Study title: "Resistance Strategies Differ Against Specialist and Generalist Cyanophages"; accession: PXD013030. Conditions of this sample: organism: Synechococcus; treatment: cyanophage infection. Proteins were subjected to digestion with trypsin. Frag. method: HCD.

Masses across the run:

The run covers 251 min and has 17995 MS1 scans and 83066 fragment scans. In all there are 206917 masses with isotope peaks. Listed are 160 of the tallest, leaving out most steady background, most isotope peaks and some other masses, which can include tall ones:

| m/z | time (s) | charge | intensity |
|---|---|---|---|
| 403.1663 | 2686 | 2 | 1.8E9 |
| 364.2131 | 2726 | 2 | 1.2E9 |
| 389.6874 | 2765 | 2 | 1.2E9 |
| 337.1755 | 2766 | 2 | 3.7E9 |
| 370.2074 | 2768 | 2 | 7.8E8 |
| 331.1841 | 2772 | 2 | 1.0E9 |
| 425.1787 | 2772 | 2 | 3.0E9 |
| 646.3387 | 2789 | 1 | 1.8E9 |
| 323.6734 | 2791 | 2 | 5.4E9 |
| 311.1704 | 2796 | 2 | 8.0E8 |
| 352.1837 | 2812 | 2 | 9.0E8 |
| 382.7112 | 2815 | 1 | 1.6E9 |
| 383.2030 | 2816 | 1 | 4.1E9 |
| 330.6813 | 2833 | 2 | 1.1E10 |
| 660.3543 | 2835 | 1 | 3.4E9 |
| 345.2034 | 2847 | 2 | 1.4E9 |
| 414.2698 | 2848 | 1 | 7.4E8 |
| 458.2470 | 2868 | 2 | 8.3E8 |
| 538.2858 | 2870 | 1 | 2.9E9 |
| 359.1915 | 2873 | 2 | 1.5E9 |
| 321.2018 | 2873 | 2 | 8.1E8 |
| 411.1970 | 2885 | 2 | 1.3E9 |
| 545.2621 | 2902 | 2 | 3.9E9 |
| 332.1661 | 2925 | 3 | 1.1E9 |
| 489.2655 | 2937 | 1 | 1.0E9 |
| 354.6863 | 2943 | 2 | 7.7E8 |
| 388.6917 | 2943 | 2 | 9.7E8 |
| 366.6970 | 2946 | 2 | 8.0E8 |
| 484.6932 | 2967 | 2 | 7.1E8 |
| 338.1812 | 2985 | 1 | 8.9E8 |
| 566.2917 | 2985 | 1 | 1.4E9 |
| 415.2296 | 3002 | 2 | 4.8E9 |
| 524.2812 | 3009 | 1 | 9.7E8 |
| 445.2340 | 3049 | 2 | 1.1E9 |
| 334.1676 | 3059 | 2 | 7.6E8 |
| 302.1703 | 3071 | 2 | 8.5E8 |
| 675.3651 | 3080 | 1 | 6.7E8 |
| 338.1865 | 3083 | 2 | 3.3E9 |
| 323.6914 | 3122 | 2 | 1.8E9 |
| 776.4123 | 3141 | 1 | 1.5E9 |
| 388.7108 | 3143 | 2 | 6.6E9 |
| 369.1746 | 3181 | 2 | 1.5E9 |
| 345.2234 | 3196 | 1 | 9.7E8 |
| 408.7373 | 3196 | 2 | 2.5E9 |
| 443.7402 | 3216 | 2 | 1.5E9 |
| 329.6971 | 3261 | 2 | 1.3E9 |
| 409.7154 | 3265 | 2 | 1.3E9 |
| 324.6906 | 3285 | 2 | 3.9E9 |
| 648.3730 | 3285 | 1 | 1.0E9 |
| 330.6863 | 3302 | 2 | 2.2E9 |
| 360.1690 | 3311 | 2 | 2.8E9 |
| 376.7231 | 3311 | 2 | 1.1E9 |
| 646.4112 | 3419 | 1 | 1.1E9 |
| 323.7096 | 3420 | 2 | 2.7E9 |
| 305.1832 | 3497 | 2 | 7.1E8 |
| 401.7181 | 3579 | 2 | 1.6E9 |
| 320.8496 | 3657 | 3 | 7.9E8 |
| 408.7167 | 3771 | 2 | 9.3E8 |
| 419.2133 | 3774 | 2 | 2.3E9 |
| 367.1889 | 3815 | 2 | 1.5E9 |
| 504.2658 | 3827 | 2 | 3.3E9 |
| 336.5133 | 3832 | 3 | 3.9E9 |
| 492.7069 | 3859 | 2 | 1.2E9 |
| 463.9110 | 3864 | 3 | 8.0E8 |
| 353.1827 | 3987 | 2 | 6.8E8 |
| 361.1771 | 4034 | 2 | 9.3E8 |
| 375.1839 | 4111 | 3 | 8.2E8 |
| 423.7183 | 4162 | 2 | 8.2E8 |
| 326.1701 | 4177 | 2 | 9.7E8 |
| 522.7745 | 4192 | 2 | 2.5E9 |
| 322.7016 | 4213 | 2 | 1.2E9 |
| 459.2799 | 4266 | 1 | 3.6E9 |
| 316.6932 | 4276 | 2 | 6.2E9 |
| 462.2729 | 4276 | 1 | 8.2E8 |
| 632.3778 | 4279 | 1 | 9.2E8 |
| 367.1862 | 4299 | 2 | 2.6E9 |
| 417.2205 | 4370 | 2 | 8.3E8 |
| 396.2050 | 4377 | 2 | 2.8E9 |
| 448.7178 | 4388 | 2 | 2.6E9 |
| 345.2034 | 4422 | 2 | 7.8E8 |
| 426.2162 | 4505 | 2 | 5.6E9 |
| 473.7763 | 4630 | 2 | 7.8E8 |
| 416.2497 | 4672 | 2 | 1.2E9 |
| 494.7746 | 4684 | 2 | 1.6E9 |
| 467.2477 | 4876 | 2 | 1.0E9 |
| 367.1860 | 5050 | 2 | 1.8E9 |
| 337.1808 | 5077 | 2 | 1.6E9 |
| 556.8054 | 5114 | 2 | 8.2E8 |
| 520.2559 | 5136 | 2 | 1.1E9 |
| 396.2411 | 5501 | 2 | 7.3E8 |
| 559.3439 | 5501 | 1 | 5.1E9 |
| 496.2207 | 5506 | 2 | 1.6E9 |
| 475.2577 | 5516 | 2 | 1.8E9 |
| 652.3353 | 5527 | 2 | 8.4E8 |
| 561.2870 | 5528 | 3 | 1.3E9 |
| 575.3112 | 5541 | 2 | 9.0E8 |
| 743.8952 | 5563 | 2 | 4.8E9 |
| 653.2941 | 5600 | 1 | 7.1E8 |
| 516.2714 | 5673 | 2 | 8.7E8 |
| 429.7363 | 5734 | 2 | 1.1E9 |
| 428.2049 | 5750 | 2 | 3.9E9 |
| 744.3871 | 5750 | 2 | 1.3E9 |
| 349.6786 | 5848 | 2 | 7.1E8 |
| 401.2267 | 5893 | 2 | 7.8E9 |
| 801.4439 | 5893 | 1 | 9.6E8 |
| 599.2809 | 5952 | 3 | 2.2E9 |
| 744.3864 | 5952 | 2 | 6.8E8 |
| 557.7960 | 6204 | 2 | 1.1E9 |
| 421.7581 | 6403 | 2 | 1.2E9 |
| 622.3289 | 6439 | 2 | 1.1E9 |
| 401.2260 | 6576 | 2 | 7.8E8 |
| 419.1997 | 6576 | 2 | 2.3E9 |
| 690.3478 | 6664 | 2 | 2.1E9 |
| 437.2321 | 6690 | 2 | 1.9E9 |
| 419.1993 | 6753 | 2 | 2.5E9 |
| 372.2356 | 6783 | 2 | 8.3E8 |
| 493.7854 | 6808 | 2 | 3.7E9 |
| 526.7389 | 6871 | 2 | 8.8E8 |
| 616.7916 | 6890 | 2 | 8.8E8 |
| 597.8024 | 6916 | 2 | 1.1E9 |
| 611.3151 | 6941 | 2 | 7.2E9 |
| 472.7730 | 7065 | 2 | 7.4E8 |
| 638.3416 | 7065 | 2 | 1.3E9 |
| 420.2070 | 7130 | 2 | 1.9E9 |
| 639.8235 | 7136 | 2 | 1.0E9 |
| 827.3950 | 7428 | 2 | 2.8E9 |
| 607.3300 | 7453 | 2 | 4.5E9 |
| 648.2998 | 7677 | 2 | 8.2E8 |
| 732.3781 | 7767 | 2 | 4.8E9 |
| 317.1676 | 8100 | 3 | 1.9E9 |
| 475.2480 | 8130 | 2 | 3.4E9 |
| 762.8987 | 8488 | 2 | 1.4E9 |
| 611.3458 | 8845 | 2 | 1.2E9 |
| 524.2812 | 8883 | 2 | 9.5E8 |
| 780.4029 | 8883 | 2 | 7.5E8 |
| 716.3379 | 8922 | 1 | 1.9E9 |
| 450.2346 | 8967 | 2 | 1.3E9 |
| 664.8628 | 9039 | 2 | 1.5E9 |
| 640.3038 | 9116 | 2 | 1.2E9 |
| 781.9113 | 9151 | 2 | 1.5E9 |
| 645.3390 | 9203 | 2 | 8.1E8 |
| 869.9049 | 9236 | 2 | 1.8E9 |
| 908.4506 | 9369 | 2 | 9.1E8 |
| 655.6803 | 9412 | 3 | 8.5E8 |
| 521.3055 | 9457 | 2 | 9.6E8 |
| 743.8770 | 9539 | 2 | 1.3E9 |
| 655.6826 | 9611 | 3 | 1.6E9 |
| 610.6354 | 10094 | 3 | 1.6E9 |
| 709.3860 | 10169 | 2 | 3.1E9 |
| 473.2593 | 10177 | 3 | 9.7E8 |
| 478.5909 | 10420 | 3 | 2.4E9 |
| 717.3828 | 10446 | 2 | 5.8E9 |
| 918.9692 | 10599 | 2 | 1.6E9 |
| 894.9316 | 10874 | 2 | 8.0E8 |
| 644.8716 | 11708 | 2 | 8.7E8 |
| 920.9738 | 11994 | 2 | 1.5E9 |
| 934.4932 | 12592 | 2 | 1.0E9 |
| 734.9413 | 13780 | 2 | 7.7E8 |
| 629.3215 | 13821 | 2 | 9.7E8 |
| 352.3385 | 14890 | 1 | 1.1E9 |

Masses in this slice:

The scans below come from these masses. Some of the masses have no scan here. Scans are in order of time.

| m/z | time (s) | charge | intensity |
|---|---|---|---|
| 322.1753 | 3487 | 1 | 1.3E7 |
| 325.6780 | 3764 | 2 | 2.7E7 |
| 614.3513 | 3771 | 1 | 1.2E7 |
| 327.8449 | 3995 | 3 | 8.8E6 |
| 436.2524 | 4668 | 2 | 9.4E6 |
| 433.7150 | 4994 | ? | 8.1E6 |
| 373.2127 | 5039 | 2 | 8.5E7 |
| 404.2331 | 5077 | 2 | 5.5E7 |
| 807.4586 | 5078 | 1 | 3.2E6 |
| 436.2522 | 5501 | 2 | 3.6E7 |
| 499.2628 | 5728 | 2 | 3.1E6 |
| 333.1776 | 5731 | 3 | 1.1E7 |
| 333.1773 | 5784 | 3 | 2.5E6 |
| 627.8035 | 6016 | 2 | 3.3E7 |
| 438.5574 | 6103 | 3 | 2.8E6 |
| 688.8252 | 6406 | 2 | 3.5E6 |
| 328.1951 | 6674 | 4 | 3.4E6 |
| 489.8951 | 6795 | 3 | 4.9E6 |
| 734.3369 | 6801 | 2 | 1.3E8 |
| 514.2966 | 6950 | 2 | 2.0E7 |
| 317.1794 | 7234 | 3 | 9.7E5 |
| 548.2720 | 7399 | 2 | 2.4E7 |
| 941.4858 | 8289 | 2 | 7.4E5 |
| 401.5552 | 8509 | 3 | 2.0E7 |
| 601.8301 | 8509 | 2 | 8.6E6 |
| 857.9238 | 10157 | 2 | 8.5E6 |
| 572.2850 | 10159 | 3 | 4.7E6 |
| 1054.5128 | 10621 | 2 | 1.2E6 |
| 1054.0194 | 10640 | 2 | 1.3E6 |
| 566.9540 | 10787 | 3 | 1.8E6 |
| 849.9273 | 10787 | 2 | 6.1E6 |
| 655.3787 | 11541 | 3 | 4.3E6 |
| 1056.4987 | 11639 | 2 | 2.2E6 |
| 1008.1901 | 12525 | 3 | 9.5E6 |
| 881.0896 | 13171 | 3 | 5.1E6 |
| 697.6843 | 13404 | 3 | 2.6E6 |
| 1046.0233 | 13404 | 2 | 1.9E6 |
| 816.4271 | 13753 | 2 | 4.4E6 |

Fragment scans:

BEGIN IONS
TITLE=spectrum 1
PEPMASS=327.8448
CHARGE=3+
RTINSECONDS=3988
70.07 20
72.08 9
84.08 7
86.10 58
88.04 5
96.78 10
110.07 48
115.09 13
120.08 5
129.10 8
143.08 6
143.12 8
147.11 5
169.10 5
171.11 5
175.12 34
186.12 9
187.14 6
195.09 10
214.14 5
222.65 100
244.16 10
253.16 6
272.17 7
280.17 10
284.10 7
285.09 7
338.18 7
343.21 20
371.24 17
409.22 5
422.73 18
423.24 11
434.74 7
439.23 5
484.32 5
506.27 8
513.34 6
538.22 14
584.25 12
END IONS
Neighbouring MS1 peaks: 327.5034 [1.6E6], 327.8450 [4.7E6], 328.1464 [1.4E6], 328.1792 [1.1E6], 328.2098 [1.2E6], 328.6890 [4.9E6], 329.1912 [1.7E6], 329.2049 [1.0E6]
Match: HGIDDIRR - 0.98
Annotated peaks: 86.10: imm(L/I) | 88.04: imm(D) | 110.07: imm(H) | 143.12: internal GI-CO | 171.11: internal GI | 175.12: y1 | 195.09: b2 | 214.14: y3-NH3^2+ | 222.65: y3^2+ | 280.17: y4^2+ | 422.73: y7^2+ | 538.22: b5

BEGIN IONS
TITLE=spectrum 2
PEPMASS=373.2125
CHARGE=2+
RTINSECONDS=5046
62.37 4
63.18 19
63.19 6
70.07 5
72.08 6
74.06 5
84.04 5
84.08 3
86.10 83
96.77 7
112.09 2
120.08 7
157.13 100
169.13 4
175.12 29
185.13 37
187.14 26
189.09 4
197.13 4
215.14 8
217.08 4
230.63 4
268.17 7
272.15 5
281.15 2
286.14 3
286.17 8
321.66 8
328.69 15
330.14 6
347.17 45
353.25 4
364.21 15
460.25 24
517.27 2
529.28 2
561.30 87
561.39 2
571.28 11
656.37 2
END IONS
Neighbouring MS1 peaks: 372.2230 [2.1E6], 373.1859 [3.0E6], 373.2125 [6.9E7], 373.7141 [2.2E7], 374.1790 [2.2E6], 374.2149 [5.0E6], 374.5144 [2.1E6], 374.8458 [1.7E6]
Match: ALTIGDR - 0.30; alternatively AITIGDR - 0.30; alternatively AITLGDR - 0.30
The sequence fits with Ile and with Leu.
Annotated peaks, taking the likeliest candidate: 74.06: imm(T) | 86.10: imm(L/I) | 112.09: imm(R-NH3) | 157.13: a2 | 175.12: y1 | 185.13: b2 | 187.14: internal LT-CO | 197.13: internal LT-H2O | 215.14: internal LT | 230.63: y4^2+ | 268.17: b3-H2O | 272.15: y5-H2O^2+ | 281.15: y5^2+ | 286.17: b3 | 328.69: y6-H2O^2+ | 330.14: y3-NH3 | 347.17: y3 | 364.21: parent-H2O^2+ | 460.25: y4 | 561.30: y5 | 656.37: y6-H2O

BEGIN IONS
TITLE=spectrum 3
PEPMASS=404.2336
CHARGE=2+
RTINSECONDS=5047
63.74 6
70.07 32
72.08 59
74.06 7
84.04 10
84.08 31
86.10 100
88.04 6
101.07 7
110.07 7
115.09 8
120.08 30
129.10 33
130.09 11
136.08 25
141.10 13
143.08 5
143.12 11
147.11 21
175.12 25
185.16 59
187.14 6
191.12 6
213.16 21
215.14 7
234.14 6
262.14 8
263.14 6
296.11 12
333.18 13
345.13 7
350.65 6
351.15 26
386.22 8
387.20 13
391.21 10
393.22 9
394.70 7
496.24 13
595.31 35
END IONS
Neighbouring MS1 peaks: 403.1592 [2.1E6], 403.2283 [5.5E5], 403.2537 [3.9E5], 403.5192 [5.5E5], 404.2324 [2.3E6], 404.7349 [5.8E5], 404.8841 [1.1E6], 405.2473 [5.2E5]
Match: LVVYADK - 0.98
Annotated peaks: 72.08: imm(V) | 84.08: imm(K-NH3) | 86.10: imm(L/I) | 88.04: imm(D) | 129.10: y1-H2O | 130.09: y1-NH3 | 136.08: imm(Y) | 147.11: y1 | 185.16: a2 | 213.16: b2 | 262.14: y2 | 263.14: internal VY | 333.18: y3 | 496.24: y4 | 595.31: y5

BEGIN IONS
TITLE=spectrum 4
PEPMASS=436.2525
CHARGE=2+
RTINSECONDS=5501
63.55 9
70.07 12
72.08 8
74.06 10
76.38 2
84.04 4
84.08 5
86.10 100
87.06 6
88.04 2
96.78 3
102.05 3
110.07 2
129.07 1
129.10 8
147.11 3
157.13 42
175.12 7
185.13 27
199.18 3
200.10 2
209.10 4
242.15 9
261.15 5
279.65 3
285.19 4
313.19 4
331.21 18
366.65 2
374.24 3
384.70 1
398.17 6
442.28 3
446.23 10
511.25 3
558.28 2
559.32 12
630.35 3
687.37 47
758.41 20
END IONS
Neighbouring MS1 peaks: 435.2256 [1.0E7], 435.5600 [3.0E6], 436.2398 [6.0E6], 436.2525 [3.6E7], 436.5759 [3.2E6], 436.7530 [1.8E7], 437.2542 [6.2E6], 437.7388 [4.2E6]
Match: LAGAIDGVR - 0.99
Annotated peaks: 72.08: imm(V) | 86.10: imm(L/I) | 88.04: imm(D) | 129.07: internal AG | 157.13: a2 | 175.12: y1 | 185.13: b2 | 200.10: internal AGA | 242.15: b3 | 285.19: a4 | 313.19: b4 | 331.21: y3 | 446.23: y4 | 559.32: y5 | 630.35: y6 | 687.37: y7 | 758.41: y8

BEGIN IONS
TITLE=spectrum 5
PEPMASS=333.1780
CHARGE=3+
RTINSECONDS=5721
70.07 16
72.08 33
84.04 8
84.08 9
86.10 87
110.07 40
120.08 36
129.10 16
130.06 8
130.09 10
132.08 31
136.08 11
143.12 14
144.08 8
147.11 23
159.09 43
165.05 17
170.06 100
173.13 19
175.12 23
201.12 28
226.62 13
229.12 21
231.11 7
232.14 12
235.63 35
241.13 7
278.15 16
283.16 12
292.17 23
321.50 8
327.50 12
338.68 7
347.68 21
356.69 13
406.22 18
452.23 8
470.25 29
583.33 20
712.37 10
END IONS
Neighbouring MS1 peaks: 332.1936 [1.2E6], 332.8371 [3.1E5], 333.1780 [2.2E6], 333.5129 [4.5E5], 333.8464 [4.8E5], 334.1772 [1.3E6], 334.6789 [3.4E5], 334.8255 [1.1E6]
Match: WVELHTGR - 0.99
Annotated peaks: 72.08: imm(V) | 84.04: imm(E-H2O) | 86.10: imm(L/I) | 110.07: imm(H) | 159.09: imm(W) | 175.12: y1 | 201.12: internal VE-CO | 226.62: y4-H2O^2+ | 229.12: internal VE | 232.14: y2 | 235.63: y4^2+ | 283.16: y5-H2O^2+ | 292.17: y5^2+ | 327.50: parent-NH3^3+ | 347.68: y6-H2O^2+ | 356.69: y6^2+ | 406.22: y7^2+ | 452.23: y4-H2O | 470.25: y4 | 583.33: y5 | 712.37: y6

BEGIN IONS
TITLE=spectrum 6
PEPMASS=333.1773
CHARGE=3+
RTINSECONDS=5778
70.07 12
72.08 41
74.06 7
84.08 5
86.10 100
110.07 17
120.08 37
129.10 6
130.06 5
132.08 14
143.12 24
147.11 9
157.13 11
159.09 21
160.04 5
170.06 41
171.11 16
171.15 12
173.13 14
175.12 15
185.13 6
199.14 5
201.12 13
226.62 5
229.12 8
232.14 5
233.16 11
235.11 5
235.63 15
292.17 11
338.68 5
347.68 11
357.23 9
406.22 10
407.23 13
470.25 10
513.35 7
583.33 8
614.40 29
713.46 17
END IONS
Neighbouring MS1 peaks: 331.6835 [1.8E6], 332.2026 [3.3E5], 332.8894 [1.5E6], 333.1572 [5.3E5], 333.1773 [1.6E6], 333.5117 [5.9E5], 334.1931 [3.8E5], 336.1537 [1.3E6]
Same precursor as scan 5. The peaks in common include that scan's y1, y2, y4, y4^2+, y5, y5^2+ and y7^2+.
Match: WVELHTGR - 0.98
Annotated peaks: 72.08: imm(V) | 74.06: imm(T) | 86.10: imm(L/I) | 110.07: imm(H) | 159.09: imm(W) | 175.12: y1 | 201.12: internal VE-CO | 226.62: y4-H2O^2+ | 229.12: internal VE | 232.14: y2 | 235.63: y4^2+ | 292.17: y5^2+ | 347.68: y6-H2O^2+ | 406.22: y7^2+ | 470.25: y4 | 583.33: y5

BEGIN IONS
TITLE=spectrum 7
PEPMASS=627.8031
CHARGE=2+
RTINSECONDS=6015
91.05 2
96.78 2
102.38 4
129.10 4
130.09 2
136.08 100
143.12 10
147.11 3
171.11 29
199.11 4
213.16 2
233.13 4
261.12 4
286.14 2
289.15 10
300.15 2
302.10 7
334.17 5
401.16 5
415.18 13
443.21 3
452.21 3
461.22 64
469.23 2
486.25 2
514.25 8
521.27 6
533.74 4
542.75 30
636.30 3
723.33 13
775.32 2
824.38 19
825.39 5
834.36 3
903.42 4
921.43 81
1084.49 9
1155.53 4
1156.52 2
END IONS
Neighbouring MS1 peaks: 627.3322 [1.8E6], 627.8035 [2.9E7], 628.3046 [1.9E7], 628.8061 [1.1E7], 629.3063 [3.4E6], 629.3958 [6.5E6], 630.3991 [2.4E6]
Match: VAYPTSDC[Carbamidomethyl]TIK - 0.99
Annotated peaks: 129.10: y1-H2O | 130.09: y1-NH3 | 136.08: imm(Y) | 143.12: a2 | 147.11: y1 | 171.11: b2 | 199.11: internal PT | 233.13: internal YP-CO | 261.12: internal YP | 286.14: internal PTS | 334.17: b3 | 401.16: internal PTSD | 452.21: y8-H2O^2+ | 461.22: y8^2+ | 521.27: y4 | 533.74: y9-H2O^2+ | 542.75: y9^2+ | 636.30: y5 | 723.33: y6 | 824.38: y7 | 903.42: y8-H2O | 921.43: y8 | 1084.49: y9 | 1155.53: y10

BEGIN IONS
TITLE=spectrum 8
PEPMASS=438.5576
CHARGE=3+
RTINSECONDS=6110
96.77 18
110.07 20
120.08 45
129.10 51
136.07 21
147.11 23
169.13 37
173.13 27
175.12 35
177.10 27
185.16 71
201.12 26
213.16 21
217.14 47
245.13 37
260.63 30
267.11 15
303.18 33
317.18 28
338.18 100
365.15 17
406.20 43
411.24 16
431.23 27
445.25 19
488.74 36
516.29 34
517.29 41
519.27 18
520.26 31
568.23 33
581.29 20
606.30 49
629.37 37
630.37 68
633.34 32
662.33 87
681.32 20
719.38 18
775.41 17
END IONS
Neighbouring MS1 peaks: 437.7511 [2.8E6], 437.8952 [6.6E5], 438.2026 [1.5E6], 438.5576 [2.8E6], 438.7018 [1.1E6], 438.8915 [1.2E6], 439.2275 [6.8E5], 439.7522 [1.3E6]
Match: HRPELLDDYR - 0.99
Annotated peaks: 110.07: imm(H) | 136.07: imm(Y) | 175.12: y1 | 260.63: b4^2+ | 317.18: b5^2+ | 338.18: y2 | 431.23: b7^2+ | 488.74: b8^2+ | 520.26: b4 | 568.23: y4 | 633.34: b5 | 681.32: y5

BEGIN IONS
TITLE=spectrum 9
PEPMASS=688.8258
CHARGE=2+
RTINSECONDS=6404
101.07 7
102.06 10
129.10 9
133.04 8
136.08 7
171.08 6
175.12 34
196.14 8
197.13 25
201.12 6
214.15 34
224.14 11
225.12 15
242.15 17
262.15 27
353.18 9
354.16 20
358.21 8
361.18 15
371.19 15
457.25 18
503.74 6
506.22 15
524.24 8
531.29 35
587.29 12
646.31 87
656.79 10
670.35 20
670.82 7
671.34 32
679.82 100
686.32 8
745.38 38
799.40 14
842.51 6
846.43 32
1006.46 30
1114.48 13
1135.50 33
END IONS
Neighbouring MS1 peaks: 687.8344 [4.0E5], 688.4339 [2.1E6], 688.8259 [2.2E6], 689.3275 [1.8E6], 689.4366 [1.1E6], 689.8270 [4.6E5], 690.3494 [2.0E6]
Match: QLEC[Carbamidomethyl]TVN[Deamidated]GIGER - 0.99
Annotated peaks: 101.07: a1 | 102.06: imm(E) | 133.04: imm(C(cam)) | 175.12: y1 | 201.12: internal TV | 214.15: a2 | 224.14: b2-H2O | 225.12: b2-NH3 | 242.15: b2 | 353.18: b3-H2O | 354.16: b3-NH3 | 361.18: y3 | 371.19: b3 | 503.74: y9^2+ | 531.29: y5 | 646.31: y6 | 679.82: parent-H2O^2+ | 745.38: y7 | 846.43: y8 | 1006.46: y9 | 1135.50: y10

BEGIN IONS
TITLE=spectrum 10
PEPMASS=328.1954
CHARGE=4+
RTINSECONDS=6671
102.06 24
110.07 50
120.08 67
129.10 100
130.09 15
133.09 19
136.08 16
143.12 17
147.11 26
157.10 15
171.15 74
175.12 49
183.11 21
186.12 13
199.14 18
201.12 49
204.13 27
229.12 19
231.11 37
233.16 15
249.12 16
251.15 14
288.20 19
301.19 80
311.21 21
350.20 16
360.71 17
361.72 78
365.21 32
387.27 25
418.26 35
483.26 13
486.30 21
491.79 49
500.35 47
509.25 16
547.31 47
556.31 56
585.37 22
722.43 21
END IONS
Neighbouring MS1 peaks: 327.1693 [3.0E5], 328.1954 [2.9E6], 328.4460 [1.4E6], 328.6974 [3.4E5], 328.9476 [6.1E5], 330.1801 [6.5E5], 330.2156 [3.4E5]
Match: VVEFLHVK[Carbamidomethyl]PGK - 0.90
Annotated peaks: 102.06: imm(E) | 110.07: imm(H) | 120.08: imm(F) | 129.10: y1-H2O | 130.09: y1-NH3 | 147.11: y1 | 171.15: a2 | 186.12: y2-H2O | 199.14: b2 | 201.12: internal VE-CO | 204.13: y2 | 229.12: internal VE | 251.15: internal LH | 301.19: y3 | 361.72: y6^2+ | 418.26: y7^2+ | 486.30: y4 | 491.79: y8^2+ | 547.31: y9-H2O^2+ | 556.31: y9^2+ | 585.37: y5 | 722.43: y6

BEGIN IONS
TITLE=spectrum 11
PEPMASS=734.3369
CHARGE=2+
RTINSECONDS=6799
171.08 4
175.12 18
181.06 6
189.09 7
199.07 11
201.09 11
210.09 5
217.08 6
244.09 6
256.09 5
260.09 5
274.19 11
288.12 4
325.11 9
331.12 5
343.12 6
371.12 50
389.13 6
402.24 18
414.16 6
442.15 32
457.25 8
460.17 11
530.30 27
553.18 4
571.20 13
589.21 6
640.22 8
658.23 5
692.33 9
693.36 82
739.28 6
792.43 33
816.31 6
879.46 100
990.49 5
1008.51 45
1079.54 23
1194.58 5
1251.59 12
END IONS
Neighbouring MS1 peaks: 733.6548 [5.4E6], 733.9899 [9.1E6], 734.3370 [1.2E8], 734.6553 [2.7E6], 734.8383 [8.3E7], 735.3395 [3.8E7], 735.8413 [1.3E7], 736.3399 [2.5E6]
Match: ESGDAESVYQQVR - 0.99
Annotated peaks: 175.12: y1 | 189.09: a2 | 199.07: b2-H2O | 201.09: internal AE | 217.08: b2 | 244.09: internal GDA | 256.09: b3-H2O | 260.09: internal SGD | 274.19: y2 | 288.12: internal AES | 331.12: internal SGDA | 371.12: b4-H2O | 389.13: b4 | 402.24: y3 | 442.15: b5-H2O | 460.17: b5 | 530.30: y4 | 571.20: b6-H2O | 589.21: b6 | 658.23: b7-H2O | 693.36: y5 | 792.43: y6 | 879.46: y7 | 990.49: y8-H2O | 1008.51: y8 | 1079.54: y9 | 1251.59: y11

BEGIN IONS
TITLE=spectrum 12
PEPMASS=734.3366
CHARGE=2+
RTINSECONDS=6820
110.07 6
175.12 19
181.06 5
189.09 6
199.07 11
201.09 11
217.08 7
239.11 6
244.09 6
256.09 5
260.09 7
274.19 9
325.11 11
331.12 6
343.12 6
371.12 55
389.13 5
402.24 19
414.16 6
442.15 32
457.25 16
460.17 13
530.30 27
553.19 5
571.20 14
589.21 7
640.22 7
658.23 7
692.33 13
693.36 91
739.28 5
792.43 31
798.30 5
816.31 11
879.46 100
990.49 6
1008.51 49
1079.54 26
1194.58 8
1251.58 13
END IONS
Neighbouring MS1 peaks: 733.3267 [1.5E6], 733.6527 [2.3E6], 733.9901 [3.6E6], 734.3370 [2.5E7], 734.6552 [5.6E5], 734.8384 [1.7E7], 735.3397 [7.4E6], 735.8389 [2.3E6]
The same precursor as scan 11 and at about the same time. Shared peaks include that scan's y3, y4, y5, y6, y7, y8, y9 and y11.
Match: ESGDAESVYQQVR - 0.99
Annotated peaks: 175.12: y1 | 189.09: a2 | 199.07: b2-H2O | 201.09: internal AE | 217.08: b2 | 244.09: internal GDA | 256.09: b3-H2O | 260.09: internal SGD | 274.19: y2 | 331.12: internal SGDA | 371.12: b4-H2O | 389.13: b4 | 402.24: y3 | 442.15: b5-H2O | 460.17: b5 | 530.30: y4 | 571.20: b6-H2O | 589.21: b6 | 658.23: b7-H2O | 693.36: y5 | 792.43: y6 | 879.46: y7 | 990.49: y8-H2O | 1008.51: y8 | 1079.54: y9 | 1194.58: y10 | 1251.58: y11

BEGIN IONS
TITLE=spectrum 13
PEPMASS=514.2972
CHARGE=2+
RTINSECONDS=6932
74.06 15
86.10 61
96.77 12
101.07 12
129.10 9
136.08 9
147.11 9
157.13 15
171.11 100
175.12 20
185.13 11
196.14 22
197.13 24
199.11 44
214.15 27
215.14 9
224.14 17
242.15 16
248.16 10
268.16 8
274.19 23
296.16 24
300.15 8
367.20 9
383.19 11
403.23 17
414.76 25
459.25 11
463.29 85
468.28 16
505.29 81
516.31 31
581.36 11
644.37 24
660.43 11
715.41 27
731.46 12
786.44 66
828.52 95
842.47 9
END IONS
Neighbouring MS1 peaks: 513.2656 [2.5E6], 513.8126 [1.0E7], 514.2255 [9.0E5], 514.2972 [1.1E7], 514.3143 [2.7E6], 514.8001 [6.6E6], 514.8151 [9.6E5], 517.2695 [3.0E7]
Match: QLAAQLEVR - 0.99
Annotated peaks: 86.10: imm(L/I) | 101.07: a1 | 157.13: internal LA-CO | 175.12: y1 | 185.13: internal LA | 214.15: a2 | 224.14: b2-H2O | 242.15: b2 | 274.19: y2 | 296.16: b3-NH3 | 367.20: b4-NH3 | 403.23: y3 | 505.29: parent-H2O^2+ | 516.31: y4 | 644.37: y5 | 715.41: y6 | 786.44: y7

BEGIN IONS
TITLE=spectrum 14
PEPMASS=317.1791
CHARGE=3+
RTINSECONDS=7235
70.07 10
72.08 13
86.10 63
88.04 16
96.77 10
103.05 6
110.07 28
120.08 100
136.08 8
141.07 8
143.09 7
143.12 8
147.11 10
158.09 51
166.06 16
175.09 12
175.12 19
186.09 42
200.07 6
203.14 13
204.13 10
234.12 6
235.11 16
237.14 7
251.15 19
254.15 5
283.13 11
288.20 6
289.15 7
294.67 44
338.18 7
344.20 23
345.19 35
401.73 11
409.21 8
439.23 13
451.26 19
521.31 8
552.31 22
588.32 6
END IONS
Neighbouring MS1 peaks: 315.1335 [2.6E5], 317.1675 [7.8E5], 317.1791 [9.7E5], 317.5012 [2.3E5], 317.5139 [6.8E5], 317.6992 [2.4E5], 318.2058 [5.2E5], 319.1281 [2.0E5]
Match: FIHLTYR - 0.99
Annotated peaks: 86.10: imm(L/I) | 110.07: imm(H) | 120.08: imm(F) | 136.08: imm(Y) | 158.09: y1-NH3 | 175.12: y1 | 251.15: internal IH | 338.18: y2 | 345.19: y5^2+ | 401.73: y6^2+ | 439.23: y3 | 552.31: y4

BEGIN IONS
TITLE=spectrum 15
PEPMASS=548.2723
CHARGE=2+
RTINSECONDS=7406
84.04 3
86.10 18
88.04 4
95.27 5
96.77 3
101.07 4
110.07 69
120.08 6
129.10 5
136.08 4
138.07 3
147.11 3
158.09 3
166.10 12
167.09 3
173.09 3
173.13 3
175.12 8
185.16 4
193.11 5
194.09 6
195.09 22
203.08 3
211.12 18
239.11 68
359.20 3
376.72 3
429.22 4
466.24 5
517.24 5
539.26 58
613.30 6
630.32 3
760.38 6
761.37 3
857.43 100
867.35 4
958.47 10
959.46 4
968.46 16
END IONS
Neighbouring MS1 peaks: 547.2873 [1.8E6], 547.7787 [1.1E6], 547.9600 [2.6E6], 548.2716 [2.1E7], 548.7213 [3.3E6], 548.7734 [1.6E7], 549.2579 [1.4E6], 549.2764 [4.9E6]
Match: HTPFFAGYR - 0.99
Annotated peaks: 110.07: imm(H) | 120.08: imm(F) | 136.08: imm(Y) | 158.09: y1-NH3 | 175.12: y1 | 211.12: a2 | 239.11: b2 | 429.22: y7^2+ | 466.24: y4 | 539.26: parent-H2O^2+ | 613.30: y5 | 760.38: y6 | 857.43: y7 | 958.47: y8

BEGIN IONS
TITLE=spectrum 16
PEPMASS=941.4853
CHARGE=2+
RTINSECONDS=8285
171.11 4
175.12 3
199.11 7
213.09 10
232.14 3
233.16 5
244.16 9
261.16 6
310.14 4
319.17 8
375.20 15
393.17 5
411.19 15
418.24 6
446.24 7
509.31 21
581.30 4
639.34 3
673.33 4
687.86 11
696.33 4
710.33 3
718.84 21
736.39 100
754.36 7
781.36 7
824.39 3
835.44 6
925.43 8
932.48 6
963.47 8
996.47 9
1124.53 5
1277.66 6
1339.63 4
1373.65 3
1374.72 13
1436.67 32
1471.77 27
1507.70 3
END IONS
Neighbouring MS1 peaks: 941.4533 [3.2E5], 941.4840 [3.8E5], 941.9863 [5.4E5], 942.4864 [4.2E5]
Match: PDPTPPPENVSLEPPAPK - 0.90
Annotated peaks: 171.11: internal PT-CO | 199.11: internal PT | 213.09: b2 | 244.16: y2 | 310.14: b3 | 393.17: b4-H2O | 411.19: b4 | 509.31: y5 | 639.34: y12^2+ | 687.86: y13^2+ | 736.39: y14^2+ | 835.44: y16^2+ | 932.48: parent-H2O^2+ | 1277.66: y12 | 1373.65: b13 | 1374.72: y13 | 1471.77: y14

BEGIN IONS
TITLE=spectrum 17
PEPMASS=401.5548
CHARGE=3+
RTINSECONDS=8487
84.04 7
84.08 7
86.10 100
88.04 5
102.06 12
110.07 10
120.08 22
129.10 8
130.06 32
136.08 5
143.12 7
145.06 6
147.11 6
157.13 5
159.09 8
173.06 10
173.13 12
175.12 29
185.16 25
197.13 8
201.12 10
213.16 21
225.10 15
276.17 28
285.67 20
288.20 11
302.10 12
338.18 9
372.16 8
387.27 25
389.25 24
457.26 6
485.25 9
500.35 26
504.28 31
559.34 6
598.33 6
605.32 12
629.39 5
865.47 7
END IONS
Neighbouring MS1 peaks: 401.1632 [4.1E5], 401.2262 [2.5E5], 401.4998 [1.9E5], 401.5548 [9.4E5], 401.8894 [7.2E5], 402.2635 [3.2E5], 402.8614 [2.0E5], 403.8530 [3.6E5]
Match: LSHFLTDITR - 0.99
Annotated peaks: 86.10: imm(L/I) | 88.04: imm(D) | 110.07: imm(H) | 120.08: imm(F) | 173.13: a2 | 175.12: y1 | 201.12: b2 | 225.10: internal SH | 276.17: y2 | 338.18: b3 | 372.16: internal SHF | 389.25: y3 | 457.26: a4 | 485.25: b4 | 504.28: y4 | 598.33: b5 | 605.32: y5 | 865.47: y7

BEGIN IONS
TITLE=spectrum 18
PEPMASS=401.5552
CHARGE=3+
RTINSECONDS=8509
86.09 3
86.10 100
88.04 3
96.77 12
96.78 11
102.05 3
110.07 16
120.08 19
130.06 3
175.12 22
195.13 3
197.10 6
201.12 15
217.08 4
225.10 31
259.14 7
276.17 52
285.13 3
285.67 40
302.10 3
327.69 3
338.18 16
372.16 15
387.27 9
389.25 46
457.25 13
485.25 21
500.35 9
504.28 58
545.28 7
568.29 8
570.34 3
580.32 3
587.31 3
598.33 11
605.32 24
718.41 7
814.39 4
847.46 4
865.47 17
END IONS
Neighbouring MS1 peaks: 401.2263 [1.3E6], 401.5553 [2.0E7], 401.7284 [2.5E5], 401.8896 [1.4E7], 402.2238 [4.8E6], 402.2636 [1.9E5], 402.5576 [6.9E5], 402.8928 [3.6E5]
Same precursor as scan 17 and at about the same time. Recurring here: that scan's b4, b5, y1, y2, y3, y4, y5 and y7.
Match: LSHFLTDITR - 0.99
Annotated peaks: 86.10: imm(L/I) | 88.04: imm(D) | 110.07: imm(H) | 120.08: imm(F) | 175.12: y1 | 195.13: y3^2+ | 197.10: internal SH-CO | 201.12: b2 | 217.08: internal TD | 225.10: internal SH | 259.14: y2-NH3 | 276.17: y2 | 285.13: internal HF | 338.18: b3 | 372.16: internal SHF | 389.25: y3 | 457.25: a4 | 485.25: b4 | 504.28: y4 | 545.28: y9^2+ | 570.34: a5 | 580.32: b5-H2O | 587.31: y5-H2O | 598.33: b5 | 605.32: y5 | 718.41: y6 | 847.46: y7-H2O | 865.47: y7

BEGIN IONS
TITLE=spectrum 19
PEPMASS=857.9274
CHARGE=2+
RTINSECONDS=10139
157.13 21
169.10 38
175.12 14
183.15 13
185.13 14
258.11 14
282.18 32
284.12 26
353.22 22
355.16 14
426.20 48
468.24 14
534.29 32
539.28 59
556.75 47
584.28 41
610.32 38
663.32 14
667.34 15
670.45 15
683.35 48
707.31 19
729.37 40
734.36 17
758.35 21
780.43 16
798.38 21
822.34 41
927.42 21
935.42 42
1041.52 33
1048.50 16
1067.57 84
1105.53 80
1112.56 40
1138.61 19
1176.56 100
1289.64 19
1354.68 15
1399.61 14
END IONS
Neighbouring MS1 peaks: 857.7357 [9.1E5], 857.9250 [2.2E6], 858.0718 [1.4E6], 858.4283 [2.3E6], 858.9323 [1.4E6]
Match: AADPAIAGLIDQEQM[Oxidation]R - 0.99
Annotated peaks: 157.13: internal AI-CO | 169.10: internal PA | 175.12: y1 | 185.13: internal AI | 258.11: b3 | 282.18: internal PAI | 284.12: internal ADP | 353.22: internal PAIA | 355.16: b4 | 426.20: b5 | 539.28: b6 | 610.32: b7 | 667.34: b8 | 707.31: y5 | 729.37: y13^2+ | 780.43: b9 | 822.34: y6 | 935.42: y7 | 1041.52: y9-CH4SO | 1048.50: y8 | 1105.53: y9 | 1176.56: y10 | 1289.64: y11

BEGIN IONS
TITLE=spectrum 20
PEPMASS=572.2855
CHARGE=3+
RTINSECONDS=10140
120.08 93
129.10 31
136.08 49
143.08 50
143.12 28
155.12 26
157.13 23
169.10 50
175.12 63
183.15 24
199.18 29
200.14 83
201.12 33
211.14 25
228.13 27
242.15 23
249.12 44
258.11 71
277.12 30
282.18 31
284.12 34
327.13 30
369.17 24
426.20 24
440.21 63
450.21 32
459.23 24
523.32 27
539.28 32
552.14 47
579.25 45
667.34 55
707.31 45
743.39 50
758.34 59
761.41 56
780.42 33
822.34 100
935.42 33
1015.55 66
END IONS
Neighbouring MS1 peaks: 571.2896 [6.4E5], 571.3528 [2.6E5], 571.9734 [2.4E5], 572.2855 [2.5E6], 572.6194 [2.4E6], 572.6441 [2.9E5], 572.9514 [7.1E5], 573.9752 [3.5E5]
Same neutral mass as scan 19, at another charge and at about the same time. Recurring here: that scan's b5, b6, b8, b9, y1, y5, y6 and y7.
Match: AADPAIAGLIDQEQM[Oxidation]R - 0.99
Annotated peaks: 143.08: b2 | 175.12: y1 | 242.15: internal IAG | 258.11: b3 | 282.18: internal PAI | 284.12: internal ADP | 426.20: b5 | 450.21: y3 | 523.32: internal PAIAGL | 539.28: b6 | 579.25: y4 | 667.34: b8 | 707.31: y5 | 758.34: y6-CH4SO | 780.42: b9 | 822.34: y6 | 935.42: y7

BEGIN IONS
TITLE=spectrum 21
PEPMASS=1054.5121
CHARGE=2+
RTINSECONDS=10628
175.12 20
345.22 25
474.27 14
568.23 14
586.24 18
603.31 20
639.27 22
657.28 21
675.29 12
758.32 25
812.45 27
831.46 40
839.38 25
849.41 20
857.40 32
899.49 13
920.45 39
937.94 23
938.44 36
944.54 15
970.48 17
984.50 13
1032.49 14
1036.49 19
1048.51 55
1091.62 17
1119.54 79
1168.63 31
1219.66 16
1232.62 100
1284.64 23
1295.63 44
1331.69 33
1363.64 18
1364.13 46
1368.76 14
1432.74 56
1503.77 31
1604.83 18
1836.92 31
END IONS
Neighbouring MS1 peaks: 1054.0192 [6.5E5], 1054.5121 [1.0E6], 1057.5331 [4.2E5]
Match: AGDGTTTATVLAQAM[Oxidation]VEEGLR at M+1 - 0.90
Annotated peaks: 175.12: y1 | 345.22: y3 | 474.27: y4 | 586.24: b7-H2O | 603.31: y5 | 657.28: b8-H2O | 675.29: b8 | 758.32: b9-H2O | 849.41: y7 | 857.40: b10-H2O | 920.45: y8 | 970.48: b11-H2O | 984.50: y9-CH4SO | 1048.51: y9 | 1119.54: y10 | 1168.63: y11-CH4SO | 1232.62: y11 | 1331.69: y12 | 1432.74: y13 | 1503.77: y14 | 1604.83: y15

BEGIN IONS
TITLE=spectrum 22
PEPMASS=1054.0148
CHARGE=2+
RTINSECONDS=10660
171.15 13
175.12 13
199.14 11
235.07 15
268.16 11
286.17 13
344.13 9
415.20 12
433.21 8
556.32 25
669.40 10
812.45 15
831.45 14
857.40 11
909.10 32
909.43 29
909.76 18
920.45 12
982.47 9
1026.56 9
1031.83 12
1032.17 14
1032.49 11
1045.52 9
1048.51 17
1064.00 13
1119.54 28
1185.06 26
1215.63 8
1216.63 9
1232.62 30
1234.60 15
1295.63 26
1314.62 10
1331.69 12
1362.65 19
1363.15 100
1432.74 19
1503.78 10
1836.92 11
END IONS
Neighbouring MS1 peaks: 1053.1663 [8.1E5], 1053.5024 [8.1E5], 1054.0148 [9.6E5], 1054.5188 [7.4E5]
Match: AGDGTTTATVLAQAM[Oxidation]VEEGLR - 0.90
Annotated peaks: 175.12: y1 | 857.40: b10-H2O | 920.45: y8 | 1048.51: y9 | 1119.54: y10 | 1232.62: y11 | 1331.69: y12 | 1432.74: y13 | 1503.78: y14

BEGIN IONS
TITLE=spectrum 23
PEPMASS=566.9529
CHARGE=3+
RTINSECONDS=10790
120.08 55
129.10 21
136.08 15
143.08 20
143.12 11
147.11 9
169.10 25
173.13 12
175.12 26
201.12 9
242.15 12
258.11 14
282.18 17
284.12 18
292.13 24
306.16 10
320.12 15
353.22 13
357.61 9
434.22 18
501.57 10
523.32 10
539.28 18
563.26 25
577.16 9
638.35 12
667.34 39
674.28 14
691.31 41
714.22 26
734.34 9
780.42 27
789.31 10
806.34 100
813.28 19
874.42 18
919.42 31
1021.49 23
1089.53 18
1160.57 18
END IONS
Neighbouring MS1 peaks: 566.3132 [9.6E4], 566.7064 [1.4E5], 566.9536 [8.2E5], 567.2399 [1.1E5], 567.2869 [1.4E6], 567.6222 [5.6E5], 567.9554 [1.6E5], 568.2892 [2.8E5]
Against scan 20, the neutral mass is about 16.00 Da lighter. Recurring here: scan 20's b2, b3, b6, b8, b9 and y1. Shifted by that mass: that scan's y3 to 434.22, y4 to 563.26, y5 to 691.31, y6 to 806.34, y7 to 919.42.
Match: AADPAIAGLIDQEQMR - 0.99
Annotated peaks: 143.08: b2 | 169.10: internal PA | 175.12: y1 | 242.15: internal IAG | 258.11: b3 | 282.18: internal PAI | 284.12: internal ADP | 306.16: y2 | 353.22: internal PAIA | 434.22: y3 | 523.32: internal PAIAGL | 539.28: b6 | 563.26: y4 | 667.34: b8 | 674.28: y5-NH3 | 691.31: y5 | 780.42: b9 | 806.34: y6 | 919.42: y7 | 1089.53: y9 | 1160.57: y10

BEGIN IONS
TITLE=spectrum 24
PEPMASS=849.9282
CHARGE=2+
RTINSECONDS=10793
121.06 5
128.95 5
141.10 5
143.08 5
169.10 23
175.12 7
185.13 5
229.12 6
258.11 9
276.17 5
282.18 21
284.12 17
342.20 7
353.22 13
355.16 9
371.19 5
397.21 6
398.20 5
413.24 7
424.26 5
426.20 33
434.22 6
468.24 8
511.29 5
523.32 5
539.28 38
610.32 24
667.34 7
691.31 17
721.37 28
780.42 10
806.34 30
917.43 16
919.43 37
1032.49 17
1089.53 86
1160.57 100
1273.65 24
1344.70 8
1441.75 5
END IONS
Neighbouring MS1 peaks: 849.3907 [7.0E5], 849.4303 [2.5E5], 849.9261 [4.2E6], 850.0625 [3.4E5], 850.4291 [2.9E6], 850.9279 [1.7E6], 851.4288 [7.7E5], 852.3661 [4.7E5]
The same neutral mass as scan 23, in a different charge state and at about the same time. Shared peaks include scan 23's b9, y1, y3, y5, y6, y7, y9 and y10.
Match: AADPAIAGLIDQEQMR - 0.99
Annotated peaks: 141.10: internal PA-CO | 143.08: b2 | 169.10: internal PA | 175.12: y1 | 185.13: internal AI | 229.12: internal ID | 258.11: b3 | 282.18: internal PAI | 284.12: internal ADP | 342.20: internal LID | 353.22: internal PAIA | 355.16: b4 | 397.21: internal DPAI | 398.20: a5 | 426.20: b5 | 434.22: y3 | 511.29: a6 | 523.32: internal PAIAGL | 539.28: b6 | 610.32: b7 | 667.34: b8 | 691.31: y5 | 721.37: y13^2+ | 780.42: b9 | 806.34: y6 | 919.43: y7 | 1089.53: y9 | 1160.57: y10 | 1273.65: y11 | 1344.70: y12 | 1441.75: y13

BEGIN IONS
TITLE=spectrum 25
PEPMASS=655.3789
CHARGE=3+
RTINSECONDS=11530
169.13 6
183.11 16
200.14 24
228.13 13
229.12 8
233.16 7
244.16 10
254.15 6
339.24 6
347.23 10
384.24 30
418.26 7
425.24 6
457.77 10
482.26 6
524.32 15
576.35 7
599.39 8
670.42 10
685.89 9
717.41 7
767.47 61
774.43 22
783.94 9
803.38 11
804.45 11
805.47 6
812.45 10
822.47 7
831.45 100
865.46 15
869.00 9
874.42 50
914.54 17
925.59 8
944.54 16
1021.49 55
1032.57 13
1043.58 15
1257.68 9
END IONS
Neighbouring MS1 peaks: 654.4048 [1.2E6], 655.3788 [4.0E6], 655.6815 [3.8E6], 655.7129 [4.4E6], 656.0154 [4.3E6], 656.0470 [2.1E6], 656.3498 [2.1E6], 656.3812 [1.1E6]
Match: QVIGPVLDVEFPAGK[Carbamidomethyl]LPK - 0.70
Annotated peaks: 200.14: a2 | 228.13: b2 | 229.12: internal LD | 244.16: y2 | 254.15: internal GPV | 339.24: y3-H2O | 384.24: y7^2+ | 425.24: internal PVLD | 457.77: y8^2+ | 524.32: internal PAGK[Carbamidomethyl]L | 576.35: b6-H2O | 599.39: y5 | 670.42: y6 | 685.89: y12^2+ | 767.47: y7 | 783.94: y14^2+ | 812.45: y15^2+ | 822.47: b8 | 869.00: y16^2+ | 914.54: y8 | 1032.57: b10-H2O | 1043.58: y9 | 1257.68: y11

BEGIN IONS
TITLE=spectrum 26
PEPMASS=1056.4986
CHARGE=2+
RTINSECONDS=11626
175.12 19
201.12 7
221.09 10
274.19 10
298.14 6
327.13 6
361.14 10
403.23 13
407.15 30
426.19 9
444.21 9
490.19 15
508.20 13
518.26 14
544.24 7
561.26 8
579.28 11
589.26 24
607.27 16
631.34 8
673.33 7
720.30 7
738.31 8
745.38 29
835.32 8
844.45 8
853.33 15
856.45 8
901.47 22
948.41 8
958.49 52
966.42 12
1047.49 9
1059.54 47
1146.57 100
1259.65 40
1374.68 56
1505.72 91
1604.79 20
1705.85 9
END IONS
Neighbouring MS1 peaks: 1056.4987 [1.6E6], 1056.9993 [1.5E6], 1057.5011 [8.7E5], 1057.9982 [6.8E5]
Match: YGADTVMDLSTGGVNLDEVR - 0.99
Annotated peaks: 175.12: y1 | 201.12: internal TV | 221.09: b2 | 274.19: y2 | 403.23: y3 | 407.15: b4 | 490.19: b5-H2O | 508.20: b5 | 518.26: y4 | 579.28: a6 | 589.26: b6-H2O | 607.27: b6 | 631.34: y5 | 720.30: b7-H2O | 738.31: b7 | 745.38: y6 | 835.32: b8-H2O | 844.45: y7 | 853.33: b8 | 901.47: y8 | 948.41: b9-H2O | 958.49: y9 | 966.42: b9 | 1047.49: parent-H2O^2+ | 1059.54: y10 | 1146.57: y11 | 1259.65: y12 | 1374.68: y13 | 1505.72: y14 | 1604.79: y15 | 1705.85: y16

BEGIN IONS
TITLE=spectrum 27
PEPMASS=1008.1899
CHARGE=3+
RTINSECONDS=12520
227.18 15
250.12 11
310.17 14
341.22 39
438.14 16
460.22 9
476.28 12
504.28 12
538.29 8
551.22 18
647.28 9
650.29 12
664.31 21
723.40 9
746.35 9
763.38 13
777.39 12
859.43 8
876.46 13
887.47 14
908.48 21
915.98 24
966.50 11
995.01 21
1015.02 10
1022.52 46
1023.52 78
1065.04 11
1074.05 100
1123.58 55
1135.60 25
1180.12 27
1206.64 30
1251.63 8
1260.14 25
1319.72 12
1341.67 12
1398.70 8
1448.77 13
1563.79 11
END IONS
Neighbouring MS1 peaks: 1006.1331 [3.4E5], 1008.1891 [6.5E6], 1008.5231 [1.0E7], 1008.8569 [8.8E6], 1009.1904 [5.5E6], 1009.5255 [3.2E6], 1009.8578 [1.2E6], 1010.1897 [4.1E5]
Match: LINYC[Carbamidomethyl]LVTGGTGPLDELAINGQK[Carbamidomethyl]EVYK - 0.85
Annotated peaks: 310.17: y2 | 341.22: b3 | 438.14: internal NYC[Carbamidomethyl] | 476.28: a4 | 504.28: b4 | 538.29: y4 | 551.22: internal INYC[Carbamidomethyl] | 647.28: b5-NH3 | 664.31: b5 | 723.40: y5 | 777.39: b6 | 859.43: b7-NH3 | 876.46: b7 | 887.47: y15^2+ | 908.48: y7 | 915.98: y16^2+ | 966.50: y17^2+ | 995.01: y18^2+ | 1015.02: y19-NH3^2+ | 1022.52: y8 | 1023.52: y19^2+ | 1065.04: y20-H2O^2+ | 1074.05: y20^2+ | 1123.58: y21^2+ | 1135.60: y9 | 1180.12: y22^2+ | 1206.64: y10 | 1251.63: y23-NH3^2+ | 1260.14: y23^2+ | 1319.72: y11 | 1341.67: y24^2+ | 1398.70: y25^2+ | 1448.77: y12 | 1563.79: y13

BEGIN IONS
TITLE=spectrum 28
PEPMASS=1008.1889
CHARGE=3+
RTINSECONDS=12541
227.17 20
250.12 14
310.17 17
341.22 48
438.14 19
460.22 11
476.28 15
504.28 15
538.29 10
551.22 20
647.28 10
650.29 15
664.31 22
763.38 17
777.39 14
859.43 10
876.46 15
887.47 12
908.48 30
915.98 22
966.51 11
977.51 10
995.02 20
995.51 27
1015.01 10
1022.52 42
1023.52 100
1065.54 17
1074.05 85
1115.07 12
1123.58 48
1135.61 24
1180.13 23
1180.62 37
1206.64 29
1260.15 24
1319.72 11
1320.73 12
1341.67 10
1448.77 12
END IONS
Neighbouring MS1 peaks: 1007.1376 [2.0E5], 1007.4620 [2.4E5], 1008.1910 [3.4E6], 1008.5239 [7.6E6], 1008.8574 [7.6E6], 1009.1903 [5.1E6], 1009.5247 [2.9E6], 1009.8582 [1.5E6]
The same precursor as scan 27 and at about the same time. Shared peaks include that scan's y17^2+, y18^2+, y19^2+, y20^2+, y21^2+, y22^2+, y23^2+ and y24^2+.
Match: LINYC[Carbamidomethyl]LVTGGTGPLDELAINGQK[Carbamidomethyl]EVYK - 0.70
Annotated peaks: 227.17: b2 | 310.17: y2 | 341.22: b3 | 438.14: internal NYC[Carbamidomethyl] | 476.28: a4 | 504.28: b4 | 538.29: y4 | 551.22: internal INYC[Carbamidomethyl] | 647.28: b5-NH3 | 664.31: b5 | 777.39: b6 | 859.43: b7-NH3 | 876.46: b7 | 887.47: y15^2+ | 908.48: y7 | 915.98: y16^2+ | 966.51: y17^2+ | 977.51: b8 | 995.02: y18^2+ | 995.51: y18^2+ isotope | 1015.01: y19-NH3^2+ | 1022.52: y8 | 1023.52: y19^2+ | 1065.54: y20-NH3^2+ | 1074.05: y20^2+ | 1115.07: y21-NH3^2+ | 1123.58: y21^2+ | 1135.61: y9 | 1180.13: y22^2+ | 1180.62: y22^2+ isotope | 1206.64: y10 | 1260.15: y23^2+ | 1319.72: y11 | 1320.73: y11 isotope | 1341.67: y24^2+ | 1448.77: y12

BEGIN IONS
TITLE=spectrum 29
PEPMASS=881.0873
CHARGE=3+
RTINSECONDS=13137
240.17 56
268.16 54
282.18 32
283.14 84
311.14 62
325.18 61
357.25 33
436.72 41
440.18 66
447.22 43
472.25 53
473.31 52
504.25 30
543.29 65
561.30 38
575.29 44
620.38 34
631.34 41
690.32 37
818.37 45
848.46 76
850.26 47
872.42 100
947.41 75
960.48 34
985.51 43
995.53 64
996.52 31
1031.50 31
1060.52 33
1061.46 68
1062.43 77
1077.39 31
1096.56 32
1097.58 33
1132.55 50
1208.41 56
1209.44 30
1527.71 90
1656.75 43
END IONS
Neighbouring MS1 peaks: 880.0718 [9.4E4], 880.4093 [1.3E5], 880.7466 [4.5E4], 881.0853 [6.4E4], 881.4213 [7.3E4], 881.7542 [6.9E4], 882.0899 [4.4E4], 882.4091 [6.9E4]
Match: no reliable match

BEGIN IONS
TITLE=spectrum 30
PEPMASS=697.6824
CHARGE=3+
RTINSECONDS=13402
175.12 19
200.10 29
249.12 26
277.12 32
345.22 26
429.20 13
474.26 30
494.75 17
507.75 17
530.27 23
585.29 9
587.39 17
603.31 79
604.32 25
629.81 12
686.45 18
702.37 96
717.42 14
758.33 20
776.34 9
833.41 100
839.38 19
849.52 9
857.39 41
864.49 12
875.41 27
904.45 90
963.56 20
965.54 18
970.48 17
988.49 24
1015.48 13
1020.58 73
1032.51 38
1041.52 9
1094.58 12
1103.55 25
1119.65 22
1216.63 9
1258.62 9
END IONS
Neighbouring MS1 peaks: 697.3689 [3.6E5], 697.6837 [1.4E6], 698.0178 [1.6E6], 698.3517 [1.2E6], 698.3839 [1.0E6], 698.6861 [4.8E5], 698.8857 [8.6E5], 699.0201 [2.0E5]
Relative to scan 22, this peptide measures about 15.99 Da lighter. The peaks in common include scan 22's y1. Moved by the same mass: scan 22's y8 to 904.45, y9 to 1032.51, y10 to 1103.55, y11 to 1216.63.
Match: AGDGTTTATVLAQAMVEEGLR - 0.99
Annotated peaks: 175.12: y1 | 200.10: internal AQ | 345.22: y3 | 474.26: y4 | 507.75: y9-H2O^2+ | 585.29: y5-H2O | 603.31: y5 | 702.37: y6 | 758.33: b9-H2O | 776.34: b9 | 833.41: y7 | 857.39: b10-H2O | 875.41: b10 | 904.45: y8 | 970.48: b11-H2O | 988.49: b11 | 1015.48: y9-NH3 | 1032.51: y9 | 1041.52: b12-H2O | 1103.55: y10 | 1216.63: y11 | 1258.62: b14
Probably mixed in: EFVGGGYVTVLVR, charge 2, m/z 698.38; its peaks: 277.12: b2 | 587.39: y5 | 686.45: y6 | 849.52: y7 | 963.56: y9 | 1020.58: y10 | 1119.65: y11

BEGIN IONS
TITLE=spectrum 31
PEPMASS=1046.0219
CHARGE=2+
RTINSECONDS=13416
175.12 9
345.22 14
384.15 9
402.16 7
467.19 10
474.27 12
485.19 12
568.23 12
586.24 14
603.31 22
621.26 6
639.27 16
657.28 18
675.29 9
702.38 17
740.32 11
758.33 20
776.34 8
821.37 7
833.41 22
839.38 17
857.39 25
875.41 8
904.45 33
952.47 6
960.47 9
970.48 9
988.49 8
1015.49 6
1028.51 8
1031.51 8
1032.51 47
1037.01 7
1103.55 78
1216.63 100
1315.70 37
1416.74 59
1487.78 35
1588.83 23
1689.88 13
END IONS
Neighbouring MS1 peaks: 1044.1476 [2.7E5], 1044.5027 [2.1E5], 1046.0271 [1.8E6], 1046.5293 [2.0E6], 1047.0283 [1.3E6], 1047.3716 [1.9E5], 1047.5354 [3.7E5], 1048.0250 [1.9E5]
The same neutral mass as scan 30, at another charge and at about the same time. The peaks in common include scan 30's y4, y5, y6, y7, y8, y9, y10 and y11.
Match: AGDGTTTATVLAQAMVEEGLR - 0.99
Annotated peaks: 175.12: y1 | 345.22: y3 | 384.15: b5-H2O | 402.16: b5 | 474.27: y4 | 485.19: b6-H2O | 586.24: b7-H2O | 603.31: y5 | 657.28: b8-H2O | 675.29: b8 | 702.38: y6 | 758.33: b9-H2O | 776.34: b9 | 833.41: y7 | 857.39: b10-H2O | 875.41: b10 | 904.45: y8 | 970.48: b11-H2O | 988.49: b11 | 1015.49: y9-NH3 | 1032.51: y9 | 1037.01: parent-H2O^2+ | 1103.55: y10 | 1216.63: y11 | 1315.70: y12 | 1416.74: y13 | 1487.78: y14 | 1588.83: y15 | 1689.88: y16

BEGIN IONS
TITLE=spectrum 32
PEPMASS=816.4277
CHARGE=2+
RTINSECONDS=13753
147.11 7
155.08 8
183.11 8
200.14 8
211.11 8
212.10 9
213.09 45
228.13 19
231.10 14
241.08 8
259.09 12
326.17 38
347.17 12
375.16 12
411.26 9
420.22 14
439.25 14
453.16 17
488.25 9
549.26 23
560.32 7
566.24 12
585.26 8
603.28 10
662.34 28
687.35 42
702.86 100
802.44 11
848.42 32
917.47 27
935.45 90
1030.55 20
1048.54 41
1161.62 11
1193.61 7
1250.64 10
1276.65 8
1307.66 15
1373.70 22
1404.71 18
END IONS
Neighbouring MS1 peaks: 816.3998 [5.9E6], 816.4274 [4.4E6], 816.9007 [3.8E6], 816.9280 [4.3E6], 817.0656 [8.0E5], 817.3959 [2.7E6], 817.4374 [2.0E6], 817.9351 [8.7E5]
Match: LNPGGYLDIENWLK - 0.99
Annotated peaks: 147.11: y1 | 200.14: a2 | 211.11: b2-NH3 | 212.10: internal PGG | 228.13: b2 | 375.16: internal PGGY | 488.25: internal PGGYL | 560.32: y4 | 585.26: b6-NH3 | 603.28: internal PGGYLD | 702.86: y12^2+ | 802.44: y6 | 917.47: y7 | 1030.55: y8 | 1193.61: y9 | 1250.64: y10 | 1307.66: y11 | 1404.71: y12
Probably mixed in: EEPDLLSWLETSGR, charge 2, m/z 816.40; its peaks: 259.09: b2 | 420.22: y4 | 549.26: y5 | 662.34: y6 | 848.42: y7 | 935.45: y8 | 1048.54: y9 | 1161.62: y10 | 1276.65: y11 | 1373.70: y12

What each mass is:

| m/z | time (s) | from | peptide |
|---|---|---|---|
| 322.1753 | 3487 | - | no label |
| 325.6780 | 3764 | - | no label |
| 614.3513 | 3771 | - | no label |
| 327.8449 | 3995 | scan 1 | HGIDDIRR |
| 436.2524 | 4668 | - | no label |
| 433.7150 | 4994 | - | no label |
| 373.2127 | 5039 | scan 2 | ALTIGDR (I or L uncertain) |
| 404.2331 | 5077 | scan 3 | LVVYADK |
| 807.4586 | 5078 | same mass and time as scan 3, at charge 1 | LVVYADK |
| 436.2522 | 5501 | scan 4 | LAGAIDGVR |
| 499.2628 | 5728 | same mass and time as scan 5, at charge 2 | WVELHTGR |
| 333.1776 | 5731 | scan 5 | WVELHTGR |
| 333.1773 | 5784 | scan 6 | WVELHTGR |
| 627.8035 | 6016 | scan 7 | VAYPTSDC[Carbamidomethyl]TIK |
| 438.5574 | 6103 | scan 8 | HRPELLDDYR |
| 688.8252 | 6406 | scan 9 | QLEC[Carbamidomethyl]TVN[Deamidated]GIGER |
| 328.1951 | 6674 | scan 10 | VVEFLHVK[Carbamidomethyl]PGK |
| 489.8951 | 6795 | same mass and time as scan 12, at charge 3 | ESGDAESVYQQVR |
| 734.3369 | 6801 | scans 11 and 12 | ESGDAESVYQQVR |
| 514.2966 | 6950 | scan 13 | QLAAQLEVR |
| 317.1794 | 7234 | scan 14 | FIHLTYR |
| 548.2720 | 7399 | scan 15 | HTPFFAGYR |
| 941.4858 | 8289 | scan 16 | PDPTPPPENVSLEPPAPK |
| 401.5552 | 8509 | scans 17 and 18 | LSHFLTDITR |
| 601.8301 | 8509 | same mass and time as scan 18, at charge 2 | LSHFLTDITR |
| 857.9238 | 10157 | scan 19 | AADPAIAGLIDQEQM[Oxidation]R |
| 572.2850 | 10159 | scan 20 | AADPAIAGLIDQEQM[Oxidation]R |
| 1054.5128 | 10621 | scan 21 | AGDGTTTATVLAQAM[Oxidation]VEEGLR at M+1 |
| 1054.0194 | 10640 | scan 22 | AGDGTTTATVLAQAM[Oxidation]VEEGLR |
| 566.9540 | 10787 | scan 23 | AADPAIAGLIDQEQMR |
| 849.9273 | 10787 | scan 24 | AADPAIAGLIDQEQMR |
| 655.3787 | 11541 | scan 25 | QVIGPVLDVEFPAGK[Carbamidomethyl]LPK (uncertain) |
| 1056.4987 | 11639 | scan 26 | YGADTVMDLSTGGVNLDEVR |
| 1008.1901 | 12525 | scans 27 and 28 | LINYC[Carbamidomethyl]LVTGGTGPLDELAINGQK[Carbamidomethyl]EVYK |
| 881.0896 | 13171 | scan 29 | no label |
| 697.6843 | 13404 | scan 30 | AGDGTTTATVLAQAMVEEGLR |
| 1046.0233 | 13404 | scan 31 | AGDGTTTATVLAQAMVEEGLR |
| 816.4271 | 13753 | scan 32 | LNPGGYLDIENWLK |